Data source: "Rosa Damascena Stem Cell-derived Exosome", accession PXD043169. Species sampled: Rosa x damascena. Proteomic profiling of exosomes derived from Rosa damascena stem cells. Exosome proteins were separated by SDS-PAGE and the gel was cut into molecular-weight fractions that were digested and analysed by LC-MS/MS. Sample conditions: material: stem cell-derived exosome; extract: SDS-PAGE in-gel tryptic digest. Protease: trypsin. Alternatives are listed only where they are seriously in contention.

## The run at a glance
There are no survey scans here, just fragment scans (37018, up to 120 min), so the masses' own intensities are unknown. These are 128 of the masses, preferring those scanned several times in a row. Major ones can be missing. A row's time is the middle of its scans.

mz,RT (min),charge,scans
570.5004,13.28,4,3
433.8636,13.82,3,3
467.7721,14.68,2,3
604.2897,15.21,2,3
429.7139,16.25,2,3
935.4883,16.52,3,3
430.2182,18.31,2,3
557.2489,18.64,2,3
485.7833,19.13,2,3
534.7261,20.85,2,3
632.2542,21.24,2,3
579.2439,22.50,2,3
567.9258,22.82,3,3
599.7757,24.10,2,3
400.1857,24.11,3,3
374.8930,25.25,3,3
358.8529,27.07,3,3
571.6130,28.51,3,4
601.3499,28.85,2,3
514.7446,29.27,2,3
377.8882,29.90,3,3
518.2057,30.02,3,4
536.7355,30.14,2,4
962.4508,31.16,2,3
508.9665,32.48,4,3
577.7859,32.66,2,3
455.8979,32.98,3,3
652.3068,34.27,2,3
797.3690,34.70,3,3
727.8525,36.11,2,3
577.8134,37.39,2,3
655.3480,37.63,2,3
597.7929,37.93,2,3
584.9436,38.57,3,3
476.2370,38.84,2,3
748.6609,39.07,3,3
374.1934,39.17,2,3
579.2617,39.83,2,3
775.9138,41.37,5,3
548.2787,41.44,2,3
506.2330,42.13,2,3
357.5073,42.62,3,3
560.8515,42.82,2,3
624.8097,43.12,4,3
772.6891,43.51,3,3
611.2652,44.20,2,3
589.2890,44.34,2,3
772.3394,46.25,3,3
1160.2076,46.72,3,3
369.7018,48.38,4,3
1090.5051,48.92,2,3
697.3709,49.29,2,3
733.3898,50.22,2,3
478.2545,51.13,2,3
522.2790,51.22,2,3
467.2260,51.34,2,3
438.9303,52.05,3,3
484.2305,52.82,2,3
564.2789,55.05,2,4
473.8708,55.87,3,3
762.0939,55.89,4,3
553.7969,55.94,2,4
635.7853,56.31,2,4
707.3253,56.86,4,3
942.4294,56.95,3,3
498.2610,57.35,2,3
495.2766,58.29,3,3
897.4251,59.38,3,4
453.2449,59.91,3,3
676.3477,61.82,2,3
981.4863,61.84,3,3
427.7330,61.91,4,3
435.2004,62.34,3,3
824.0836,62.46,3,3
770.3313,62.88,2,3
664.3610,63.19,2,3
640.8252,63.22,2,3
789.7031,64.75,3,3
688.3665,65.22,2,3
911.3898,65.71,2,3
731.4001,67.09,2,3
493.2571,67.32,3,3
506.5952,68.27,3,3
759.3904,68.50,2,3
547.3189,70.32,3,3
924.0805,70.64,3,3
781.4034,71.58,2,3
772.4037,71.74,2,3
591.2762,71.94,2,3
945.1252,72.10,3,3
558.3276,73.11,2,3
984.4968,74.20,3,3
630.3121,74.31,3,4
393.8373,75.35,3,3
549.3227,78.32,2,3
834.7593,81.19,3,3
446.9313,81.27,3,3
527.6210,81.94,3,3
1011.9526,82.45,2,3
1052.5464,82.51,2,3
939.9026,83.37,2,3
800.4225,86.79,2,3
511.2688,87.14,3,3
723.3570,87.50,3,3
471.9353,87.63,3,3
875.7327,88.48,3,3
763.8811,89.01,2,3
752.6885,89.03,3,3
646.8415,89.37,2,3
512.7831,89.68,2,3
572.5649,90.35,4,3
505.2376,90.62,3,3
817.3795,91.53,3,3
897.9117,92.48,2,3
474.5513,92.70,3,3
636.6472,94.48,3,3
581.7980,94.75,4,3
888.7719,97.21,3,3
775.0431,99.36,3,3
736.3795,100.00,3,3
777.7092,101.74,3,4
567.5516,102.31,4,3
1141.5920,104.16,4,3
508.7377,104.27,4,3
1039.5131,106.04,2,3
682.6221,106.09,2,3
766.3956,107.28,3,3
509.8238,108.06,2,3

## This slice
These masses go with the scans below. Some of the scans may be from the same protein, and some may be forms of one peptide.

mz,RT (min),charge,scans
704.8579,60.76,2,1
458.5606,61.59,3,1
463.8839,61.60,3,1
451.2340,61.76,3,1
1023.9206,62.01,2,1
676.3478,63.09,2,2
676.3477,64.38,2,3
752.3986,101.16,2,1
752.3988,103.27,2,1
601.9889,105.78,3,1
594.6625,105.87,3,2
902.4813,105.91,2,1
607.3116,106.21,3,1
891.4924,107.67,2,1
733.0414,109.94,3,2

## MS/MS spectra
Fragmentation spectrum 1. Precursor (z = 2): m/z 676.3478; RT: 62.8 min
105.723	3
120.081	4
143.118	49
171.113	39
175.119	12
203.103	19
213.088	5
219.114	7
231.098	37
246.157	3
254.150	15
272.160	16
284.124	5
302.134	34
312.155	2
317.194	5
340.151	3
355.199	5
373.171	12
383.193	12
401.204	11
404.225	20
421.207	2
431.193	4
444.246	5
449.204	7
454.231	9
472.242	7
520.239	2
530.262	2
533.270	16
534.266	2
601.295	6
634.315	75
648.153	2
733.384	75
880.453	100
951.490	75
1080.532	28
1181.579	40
Ions assigned: 175.119 [y1 +R]; 246.157 [y2 +A]; 317.194 [y3 +A]; 404.225 [y4 +S]; 533.270 [y5 +E]; 634.315 [y6 +T]; 733.384 [y7 +V]; 880.453 [y8 +F]; 951.490 [y9 +A]; 1080.532 [y10 +E]; 1181.579 [y11 +T]; 171.113 [b2 +AV]; 272.160 [b3 +T]; 401.204 [b4 +E]; 472.242 [b5 +A]; 254.150 [b3-H2O]; 383.193 [b4-H2O]; 454.231 [b5-H2O]; 601.295 [b6-H2O]; 143.118 [a2]; 444.246 [a5]; 203.103 [int TE-CO]; 213.088 [int TE-H2O]; 219.114 [int AF]; 231.098 [int TE]; 284.124 [int TEA-H2O]; 302.134 [int TEA]; 449.204 [int TEAF]; 120.081 [immonium F]
Top candidate: AVTEAFVTESAAR - 99%

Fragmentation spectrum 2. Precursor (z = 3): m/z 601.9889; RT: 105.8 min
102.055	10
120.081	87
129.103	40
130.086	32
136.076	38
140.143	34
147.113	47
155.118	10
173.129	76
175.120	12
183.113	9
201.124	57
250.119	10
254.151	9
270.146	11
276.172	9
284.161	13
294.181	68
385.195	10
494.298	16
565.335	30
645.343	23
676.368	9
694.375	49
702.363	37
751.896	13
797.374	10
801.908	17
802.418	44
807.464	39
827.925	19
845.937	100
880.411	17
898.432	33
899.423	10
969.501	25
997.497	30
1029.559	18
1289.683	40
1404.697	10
Ions assigned: no assignments
Top candidate: no reliable match

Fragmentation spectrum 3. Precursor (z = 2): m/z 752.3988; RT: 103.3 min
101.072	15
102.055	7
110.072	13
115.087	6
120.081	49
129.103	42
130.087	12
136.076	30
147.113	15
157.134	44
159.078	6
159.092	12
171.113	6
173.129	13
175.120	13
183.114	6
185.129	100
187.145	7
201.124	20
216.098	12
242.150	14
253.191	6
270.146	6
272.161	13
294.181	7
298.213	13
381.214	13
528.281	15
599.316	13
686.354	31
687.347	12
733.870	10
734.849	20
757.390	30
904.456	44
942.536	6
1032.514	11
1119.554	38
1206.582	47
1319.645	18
Ions assigned: 147.113 [y1 +K]; 294.181 [y2 +F]; 381.214 [y3 +S]; 528.281 [y4 +F]; 599.316 [y5 +A]; 686.354 [y6 +S]; 757.390 [y7 +A]; 904.456 [y8 +F]; 1032.514 [y9 +Q]; 1119.554 [y10 +S]; 1206.582 [y11 +S]; 185.129 [b2 +IA]; 298.213 [b3 +L]; 129.103 [y1-H2O]; 130.087 [y1-NH3]; 687.347 [y13-NH3 2+]; 157.134 [a2]; 159.078 [int AS]; 173.129 [int LS-CO]; 183.114 [int LS-H2O]; 201.124 [int LS]; 216.098 [int SQ]; 272.161 [int ALS]; 101.072 [immonium Q]; 120.081 [immonium F]
Top candidate: IALSSQFASAFSFK - 99%

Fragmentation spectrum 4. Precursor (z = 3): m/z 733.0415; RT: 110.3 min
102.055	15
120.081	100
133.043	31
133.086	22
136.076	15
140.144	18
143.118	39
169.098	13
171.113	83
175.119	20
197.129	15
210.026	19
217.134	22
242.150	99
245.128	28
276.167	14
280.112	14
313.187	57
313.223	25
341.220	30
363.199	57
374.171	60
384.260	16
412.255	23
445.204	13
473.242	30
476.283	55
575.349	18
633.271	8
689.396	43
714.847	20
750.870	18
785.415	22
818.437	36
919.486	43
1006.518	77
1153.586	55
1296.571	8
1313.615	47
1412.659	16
Ions assigned: 175.119 [y1 +R]; 276.167 [y2 +T]; 363.199 [y3 +S]; 476.283 [y4 +L]; 575.349 [y5 +V]; 689.396 [y6 +N]; 818.437 [y7 +E]; 919.486 [y8 +T]; 1006.518 [y9 +S]; 1153.586 [y10 +F]; 1313.615 [y11 +C[Carbamidomethyl]]; 171.113 [b2 +VA]; 242.150 [b3 +A]; 341.220 [b4 +V]; 412.255 [b5 +A]; 785.415 [b8 +PFE]; 143.118 [a2]; 313.223 [a4]; 384.260 [a5]; 169.098 [int AP]; 217.134 [int PF-CO]; 245.128 [int PF]; 313.187 [int AAVA]; 374.171 [int PFE]; 473.242 [int PFEV]; 633.271 [int PFEVC[Carbamidomethyl]]; 102.055 [immonium E]; 120.081 [immonium F]; 133.043 [immonium C(cam)]
Top candidate: VAAVAPFEVC[Carbamidomethyl]FSTENVLSTR - 99%

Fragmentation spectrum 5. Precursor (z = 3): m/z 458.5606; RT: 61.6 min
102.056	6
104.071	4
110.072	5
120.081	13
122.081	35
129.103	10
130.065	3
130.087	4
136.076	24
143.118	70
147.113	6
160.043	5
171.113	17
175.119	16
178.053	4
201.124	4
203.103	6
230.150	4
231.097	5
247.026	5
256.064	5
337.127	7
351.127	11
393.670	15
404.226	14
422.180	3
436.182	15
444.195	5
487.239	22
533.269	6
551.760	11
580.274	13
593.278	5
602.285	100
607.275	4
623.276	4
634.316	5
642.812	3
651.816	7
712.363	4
Compared with scan 1, this peptide measures about 21.98 Da heavier. Recurring here: scan 1's b2, y1, y4, y5 and y6.
Ions assigned: 175.119 [y1 +R]; 404.226 [y4 +SAA]; 533.269 [y5 +E]; 634.316 [y6 +T]; 551.760 [y10 2+]; 602.285 [y11 2+ +T]; 651.816 [y12 2+ +V]; 171.113 [b2 +AV]; 593.278 [y11-H2O 2+]; 642.812 [y12-H2O 2+]; 623.276 [b6-H2O]; 143.118 [a2]; 201.124 [int VT]; 203.103 [int TE-CO]; 231.097 [int TE]; 102.056 [immonium E]; 120.081 [immonium F]
Top candidate: AVTEAFVTESAAR plus a sodium ion in place of a proton (+21.982 Da), site not determined - 90%

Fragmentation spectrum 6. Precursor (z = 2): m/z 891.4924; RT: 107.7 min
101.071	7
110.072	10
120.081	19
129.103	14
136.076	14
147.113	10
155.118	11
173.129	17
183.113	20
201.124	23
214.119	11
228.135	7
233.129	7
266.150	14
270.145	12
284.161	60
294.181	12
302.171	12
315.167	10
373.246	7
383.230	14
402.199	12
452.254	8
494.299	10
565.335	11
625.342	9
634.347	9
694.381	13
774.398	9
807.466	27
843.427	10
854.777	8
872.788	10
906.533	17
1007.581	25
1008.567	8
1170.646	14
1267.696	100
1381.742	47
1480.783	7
Ions assigned: 147.113 [y1 +K]; 294.181 [y2 +F]; 494.299 [y4 +SI]; 565.335 [y5 +A]; 694.381 [y6 +E]; 807.466 [y7 +L]; 906.533 [y8 +V]; 1007.581 [y9 +T]; 1170.646 [y10 +Y]; 1267.696 [y11 +P]; 634.347 [y11 2+]; 1381.742 [y12 +N]; 201.124 [b2 +IS]; 302.171 [b3 +T]; 129.103 [y1-H2O]; 625.342 [y11-H2O 2+]; 183.113 [b2-H2O]; 284.161 [b3-H2O]; 383.230 [b4-H2O]; 173.129 [a2]; 214.119 [int VN]; 315.167 [int TVN]; 402.199 [int STVN]; 120.081 [immonium F]; 136.076 [immonium Y]
Top candidate: ISTVNPYTVLEASIFK - 99%

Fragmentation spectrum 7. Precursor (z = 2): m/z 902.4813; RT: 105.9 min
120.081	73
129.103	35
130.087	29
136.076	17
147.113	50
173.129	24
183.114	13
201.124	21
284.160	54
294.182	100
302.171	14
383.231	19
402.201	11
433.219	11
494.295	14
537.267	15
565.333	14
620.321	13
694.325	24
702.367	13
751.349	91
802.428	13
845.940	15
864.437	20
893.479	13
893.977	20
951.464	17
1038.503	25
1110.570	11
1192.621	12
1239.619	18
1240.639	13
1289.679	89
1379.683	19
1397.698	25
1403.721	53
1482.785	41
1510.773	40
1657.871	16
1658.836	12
Relative to scan 6, this peptide measures about 21.98 Da heavier. The peaks in common include scan 6's b2, b3, y1, y2, y4 and y5. Moved by the same mass: scan 6's y10 to 1192.621, y11 to 1289.679, y12 to 1403.721.
Ions assigned: 147.113 [y1 +K]; 294.182 [y2 +F]; 494.295 [y4 +SI]; 565.333 [y5 +A]; 1192.621 [y10]; 1289.679 [y11 +P]; 1403.721 [y12 +N]; 702.367 [y12 2+]; 802.428 [y14 2+ +TV]; 845.940 [y15 2+ +S]; 201.124 [b2 +IS]; 302.171 [b3 +T]; 1239.619 [b11]; 1397.698 [b13 +AS]; 1510.773 [b14 +I]; 1657.871 [b15 +F]; 129.103 [y1-H2O]; 130.087 [y1-NH3]; 183.114 [b2-H2O]; 284.160 [b3-H2O]; 383.231 [b4-H2O]; 1379.683 [b13-H2O]; 173.129 [a2]; 1482.785 [a14]; 893.479 [precursor-H2O 2+]; 893.977 [precursor-NH3 2+]; 402.201 [int STVN]; 120.081 [immonium F]; 136.076 [immonium Y]
Top candidate: ISTVNPYTVLEASIFK with a sodium ion in place of a proton (+21.982 Da) (unlocalised) - 90%

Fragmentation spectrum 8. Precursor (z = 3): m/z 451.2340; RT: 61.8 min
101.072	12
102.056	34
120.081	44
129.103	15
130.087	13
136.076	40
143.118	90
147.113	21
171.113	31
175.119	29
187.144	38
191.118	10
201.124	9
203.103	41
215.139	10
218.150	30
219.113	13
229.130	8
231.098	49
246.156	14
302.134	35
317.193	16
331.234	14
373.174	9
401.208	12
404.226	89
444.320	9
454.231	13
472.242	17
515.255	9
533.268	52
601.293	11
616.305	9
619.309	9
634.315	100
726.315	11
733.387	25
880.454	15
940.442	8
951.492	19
The same neutral mass as scan 1, in a different charge state. Shared peaks include scan 1's y2, y3, y4, y5, y6, y7, y8 and y9.
Ions assigned: 175.119 [y1 +R]; 246.156 [y2 +A]; 317.193 [y3 +A]; 404.226 [y4 +S]; 533.268 [y5 +E]; 634.315 [y6 +T]; 733.387 [y7 +V]; 880.454 [y8 +F]; 951.492 [y9 +A]; 171.113 [b2 +AV]; 472.242 [b5 +TEA]; 619.309 [b6 +F]; 229.130 [y2-NH3]; 515.255 [y5-H2O]; 616.305 [y6-H2O]; 454.231 [b5-H2O]; 601.293 [b6-H2O]; 143.118 [a2]; 191.118 [int AF-CO]; 201.124 [int VT]; 203.103 [int TE-CO]; 219.113 [int AF]; 231.098 [int TE]; 302.134 [int TEA]; 102.056 [immonium E]; 120.081 [immonium F]
Top candidate: AVTEAFVTESAAR - 99%

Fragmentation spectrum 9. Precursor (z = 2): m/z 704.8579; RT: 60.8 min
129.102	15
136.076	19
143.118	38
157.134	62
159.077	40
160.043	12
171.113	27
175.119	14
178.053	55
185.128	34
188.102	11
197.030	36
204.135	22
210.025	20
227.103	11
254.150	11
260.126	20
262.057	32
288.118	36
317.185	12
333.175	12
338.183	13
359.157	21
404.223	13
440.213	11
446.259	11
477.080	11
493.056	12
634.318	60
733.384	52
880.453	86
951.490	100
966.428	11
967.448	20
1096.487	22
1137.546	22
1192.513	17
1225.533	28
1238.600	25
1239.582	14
Against scan 1, this peptide measures about 57.02 Da heavier. Recurring here: that scan's b2, y1, y4, y6, y7, y8 and y9. Shifted by that mass: that scan's y10 to 1137.546, y11 to 1238.600.
Ions assigned: 175.119 [y1 +R]; 404.223 [y4 +SAA]; 634.318 [y6 +TE]; 733.384 [y7 +V]; 880.453 [y8 +F]; 951.490 [y9 +A]; 1137.546 [y10 +E[Carbamidomethyl]]; 1238.600 [y11 +T]; 171.113 [b2 +AV]; 254.150 [b3-H2O]; 440.213 [b4-H2O]; 143.118 [a2]; 159.077 [int SA]; 260.126 [int TE[Carbamidomethyl]-CO]; 288.118 [int TE[Carbamidomethyl]]; 359.157 [int TE[Carbamidomethyl]A]
Top candidate: AVTE[Carbamidomethyl]AFVTESAAR - 90%

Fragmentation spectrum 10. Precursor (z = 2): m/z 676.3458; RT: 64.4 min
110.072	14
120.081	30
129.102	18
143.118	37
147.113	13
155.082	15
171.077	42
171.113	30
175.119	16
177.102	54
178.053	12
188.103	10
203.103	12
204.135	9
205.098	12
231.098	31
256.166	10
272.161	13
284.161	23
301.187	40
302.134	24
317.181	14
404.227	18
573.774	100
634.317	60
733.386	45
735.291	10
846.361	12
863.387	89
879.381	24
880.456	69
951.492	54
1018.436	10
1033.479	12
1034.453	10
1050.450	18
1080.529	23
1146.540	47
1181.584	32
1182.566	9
The same neutral mass as scan 8, at another charge, but 3 min later. The peaks in common include scan 8's b2, y1, y4, y6, y7, y8 and y9.
Ions assigned: 175.119 [y1 +R]; 404.227 [y4 +SAA]; 634.317 [y6 +TE]; 733.386 [y7 +V]; 880.456 [y8 +F]; 951.492 [y9 +A]; 1080.529 [y10 +E]; 1181.584 [y11 +T]; 171.113 [b2 +AV]; 272.161 [b3 +T]; 143.118 [a2]; 302.134 [int TEA]; 120.081 [immonium F]
Top candidate: AVTEAFVTESAAR - 99%

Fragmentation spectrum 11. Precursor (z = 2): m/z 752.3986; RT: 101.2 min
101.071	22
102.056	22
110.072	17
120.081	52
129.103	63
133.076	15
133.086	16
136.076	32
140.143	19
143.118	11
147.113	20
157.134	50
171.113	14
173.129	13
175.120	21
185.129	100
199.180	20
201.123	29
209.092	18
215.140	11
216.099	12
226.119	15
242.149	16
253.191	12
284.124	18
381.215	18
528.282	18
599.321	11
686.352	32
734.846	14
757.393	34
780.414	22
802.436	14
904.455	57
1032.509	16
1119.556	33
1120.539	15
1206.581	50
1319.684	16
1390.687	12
The same precursor as scan 3, but 2 min earlier. Recurring here: scan 3's y4, y5, y6, y7, y8, y9, y10 and y11.
Ions assigned: 147.113 [y1 +K]; 381.215 [y3 +SF]; 528.282 [y4 +F]; 599.321 [y5 +A]; 686.352 [y6 +S]; 757.393 [y7 +A]; 904.455 [y8 +F]; 1032.509 [y9 +Q]; 1119.556 [y10 +S]; 1206.581 [y11 +S]; 1319.684 [y12 +L]; 1390.687 [y13 +A]; 185.129 [b2 +IA]; 129.103 [y1-H2O]; 157.134 [a2]; 173.129 [int LS-CO]; 201.123 [int LS]; 216.099 [int SQ]; 101.071 [immonium Q]; 120.081 [immonium F]
Top candidate: IALSSQFASAFSFK - 99%

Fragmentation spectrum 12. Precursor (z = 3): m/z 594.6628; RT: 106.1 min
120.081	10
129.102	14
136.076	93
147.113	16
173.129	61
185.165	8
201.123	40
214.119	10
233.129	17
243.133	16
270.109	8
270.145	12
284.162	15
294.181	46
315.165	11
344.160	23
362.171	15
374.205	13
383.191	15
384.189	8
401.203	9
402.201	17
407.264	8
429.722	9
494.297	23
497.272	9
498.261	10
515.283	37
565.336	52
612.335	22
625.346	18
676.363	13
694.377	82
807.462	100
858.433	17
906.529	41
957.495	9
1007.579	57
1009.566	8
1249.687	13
The same neutral mass as scan 6, in a different charge state, but 2 min earlier. Shared peaks include that scan's y1, y2, y4, y5, y6, y7, y8 and y9.
Ions assigned: 147.113 [y1 +K]; 294.181 [y2 +F]; 407.264 [y3 +I]; 494.297 [y4 +S]; 565.336 [y5 +A]; 694.377 [y6 +E]; 807.462 [y7 +L]; 906.529 [y8 +V]; 1007.579 [y9 +T]; 201.123 [b2 +IS]; 515.283 [b5 +TVN]; 612.335 [b6 +P]; 129.102 [y1-H2O]; 676.363 [y6-H2O]; 1249.687 [y11-H2O]; 625.346 [y11-H2O 2+]; 284.162 [b3-H2O]; 497.272 [b5-H2O]; 498.261 [b5-NH3]; 858.433 [b8-H2O]; 173.129 [a2]; 214.119 [int VN]; 243.133 [int LE]; 315.165 [int TVN]; 344.160 [int PYT-H2O]; 362.171 [int PYT]; 401.203 [int LEAS]; 402.201 [int STVN]; 120.081 [immonium F]; 136.076 [immonium Y]
Top candidate: ISTVNPYTVLEASIFK - 99%

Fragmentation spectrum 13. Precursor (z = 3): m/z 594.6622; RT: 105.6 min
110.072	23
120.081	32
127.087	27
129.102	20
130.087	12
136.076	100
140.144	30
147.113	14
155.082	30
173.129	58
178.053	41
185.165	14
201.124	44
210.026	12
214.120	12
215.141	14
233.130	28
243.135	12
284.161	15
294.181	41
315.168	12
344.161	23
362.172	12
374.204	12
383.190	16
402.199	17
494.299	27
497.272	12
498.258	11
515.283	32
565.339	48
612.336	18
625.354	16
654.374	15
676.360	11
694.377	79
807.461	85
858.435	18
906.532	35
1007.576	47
The same precursor as scan 12. Recurring here: scan 12's y1, y2, y4, y5, y6, y7, y8 and y9.
Ions assigned: 147.113 [y1 +K]; 294.181 [y2 +F]; 494.299 [y4 +SI]; 565.339 [y5 +A]; 694.377 [y6 +E]; 807.461 [y7 +L]; 906.532 [y8 +V]; 1007.576 [y9 +T]; 201.124 [b2 +IS]; 515.283 [b5 +TVN]; 612.336 [b6 +P]; 129.102 [y1-H2O]; 130.087 [y1-NH3]; 676.360 [y6-H2O]; 284.161 [b3-H2O]; 497.272 [b5-H2O]; 498.258 [b5-NH3]; 858.435 [b8-H2O]; 173.129 [a2]; 214.120 [int VN]; 215.141 [int LE-CO]; 243.135 [int LE]; 315.168 [int TVN]; 344.161 [int PYT-H2O]; 362.172 [int PYT]; 402.199 [int STVN]; 120.081 [immonium F]; 136.076 [immonium Y]
Top candidate: ISTVNPYTVLEASIFK - 99%

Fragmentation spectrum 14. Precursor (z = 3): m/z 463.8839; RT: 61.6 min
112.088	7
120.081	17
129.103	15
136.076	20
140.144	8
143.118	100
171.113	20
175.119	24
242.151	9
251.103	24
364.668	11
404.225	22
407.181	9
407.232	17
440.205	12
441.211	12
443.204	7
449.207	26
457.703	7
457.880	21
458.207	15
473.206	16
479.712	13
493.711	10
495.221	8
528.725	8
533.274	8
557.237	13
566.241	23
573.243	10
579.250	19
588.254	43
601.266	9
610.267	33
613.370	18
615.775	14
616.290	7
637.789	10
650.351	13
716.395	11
Ions assigned: no assignments
Top candidate: no reliable match

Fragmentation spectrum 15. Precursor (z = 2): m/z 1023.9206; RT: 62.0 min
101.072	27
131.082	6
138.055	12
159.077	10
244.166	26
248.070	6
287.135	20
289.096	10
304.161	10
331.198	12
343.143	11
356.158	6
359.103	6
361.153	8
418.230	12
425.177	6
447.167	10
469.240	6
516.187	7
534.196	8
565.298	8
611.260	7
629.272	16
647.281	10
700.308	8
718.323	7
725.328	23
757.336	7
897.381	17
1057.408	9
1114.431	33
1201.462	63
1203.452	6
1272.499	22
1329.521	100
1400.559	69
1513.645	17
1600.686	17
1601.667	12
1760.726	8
Ions assigned: 244.166 [y2 +PK]; 331.198 [y3 +S]; 418.230 [y4 +S]; 565.298 [y5 +F]; 725.328 [y6 +C[Carbamidomethyl]]; 897.381 [y8 +GD]; 1057.408 [y9 +C[Carbamidomethyl]]; 1114.431 [y10 +G]; 1201.462 [y11 +S]; 1272.499 [y12 +A]; 1329.521 [y13 +G]; 1400.559 [y14 +A]; 1513.645 [y15 +L]; 1600.686 [y16 +S]; 159.077 [b2 +SA]; 287.135 [b3 +Q]; 447.167 [b4 +C[Carbamidomethyl]]; 534.196 [b5 +S]; 647.281 [b6 +L]; 718.323 [b7 +A]; 516.187 [b5-H2O]; 629.272 [b6-H2O]; 700.308 [b7-H2O]; 131.082 [a2]; 248.070 [int C[Carbamidomethyl]S]; 289.096 [int QC[Carbamidomethyl]]; 343.143 [int C[Carbamidomethyl]SL-H2O]; 361.153 [int C[Carbamidomethyl]SL]; 101.072 [immonium Q]
Top candidate: SAQC[Carbamidomethyl]SLAGASGC[Carbamidomethyl]GDC[Carbamidomethyl]FSSPK - 99%

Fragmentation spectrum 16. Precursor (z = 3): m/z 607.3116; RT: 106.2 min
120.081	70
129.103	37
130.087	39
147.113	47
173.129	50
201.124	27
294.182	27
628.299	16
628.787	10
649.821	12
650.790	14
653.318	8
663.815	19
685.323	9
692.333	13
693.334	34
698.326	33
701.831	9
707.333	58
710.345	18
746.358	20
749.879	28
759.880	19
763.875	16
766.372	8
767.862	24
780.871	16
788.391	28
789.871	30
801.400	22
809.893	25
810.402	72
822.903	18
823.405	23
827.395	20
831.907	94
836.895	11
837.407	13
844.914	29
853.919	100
Ions assigned: 147.113 [y1 +K]; 294.182 [y2 +F]; 653.318 [y11 2+]; 710.345 [y12 2+ +N]; 759.880 [y13 2+ +V]; 810.402 [y14 2+ +T]; 853.919 [y15 2+ +S]; 201.124 [b2 +IS]; 129.103 [y1-H2O]; 130.087 [y1-NH3]; 827.395 [y7-H2O]; 701.831 [y12-NH3 2+]; 801.400 [y14-H2O 2+]; 844.914 [y15-H2O 2+]; 173.129 [a2]; 120.081 [immonium F]
Top candidate: ISTVNPYTVLEASIFK with a calcium ion in place of two protons (+37.947 Da); the site is not settled - 40%

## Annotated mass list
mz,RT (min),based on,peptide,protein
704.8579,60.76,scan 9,AVTE[Carbamidomethyl]AFVTESAAR,Putative nepenthesin (A0A2P6PW24)
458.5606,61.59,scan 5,AVTEAFVTESAAR + a sodium ion in place of a proton (+21.982 Da) (site open),Putative nepenthesin (A0A2P6PW24)
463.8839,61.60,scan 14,unlabelled,-
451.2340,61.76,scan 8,AVTEAFVTESAAR,Putative nepenthesin (A0A2P6PW24)
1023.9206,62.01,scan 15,SAQC[Carbamidomethyl]SLAGASGC[Carbamidomethyl]GDC[Carbamidomethyl]FSSPK,Putative nepenthesin (A0A2P6PW24)
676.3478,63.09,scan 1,AVTEAFVTESAAR,Putative nepenthesin (A0A2P6PW24)
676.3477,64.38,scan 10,AVTEAFVTESAAR,Putative nepenthesin (A0A2P6PW24)
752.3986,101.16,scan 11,IALSSQFASAFSFK,Putative nepenthesin (A0A2P6PW24)
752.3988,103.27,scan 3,IALSSQFASAFSFK,Putative nepenthesin (A0A2P6PW24)
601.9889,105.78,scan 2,unlabelled,-
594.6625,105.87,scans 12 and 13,ISTVNPYTVLEASIFK,Putative nepenthesin (A0A2P6PW24)
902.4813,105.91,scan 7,ISTVNPYTVLEASIFK with a sodium ion in place of a proton (+21.982 Da); the site is not settled,Putative nepenthesin (A0A2P6PW24)
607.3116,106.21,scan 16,"ISTVNPYTVLEASIFK plus a calcium ion in place of two protons (+37.947 Da), site not determined (only a guess)","Putative nepenthesin (A0A2P6PW24), if the peptide is right"
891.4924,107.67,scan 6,ISTVNPYTVLEASIFK,Putative nepenthesin (A0A2P6PW24)
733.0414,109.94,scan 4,VAAVAPFEVC[Carbamidomethyl]FSTENVLSTR,Putative nepenthesin (A0A2P6PW24)

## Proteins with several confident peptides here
- Scans 1, 3, 4, 5, 6, 7, 8, 9, 10, 11, 12, 13 and 15: 5 peptides of Putative nepenthesin (RchiOBHm_Chr6g0291301, A0A2P6PW24, Rosa chinensis). These scans cover residues 90-109, 186-199, 294-322 and 327-346 of its 439 residues. Scan 16 may belong here too.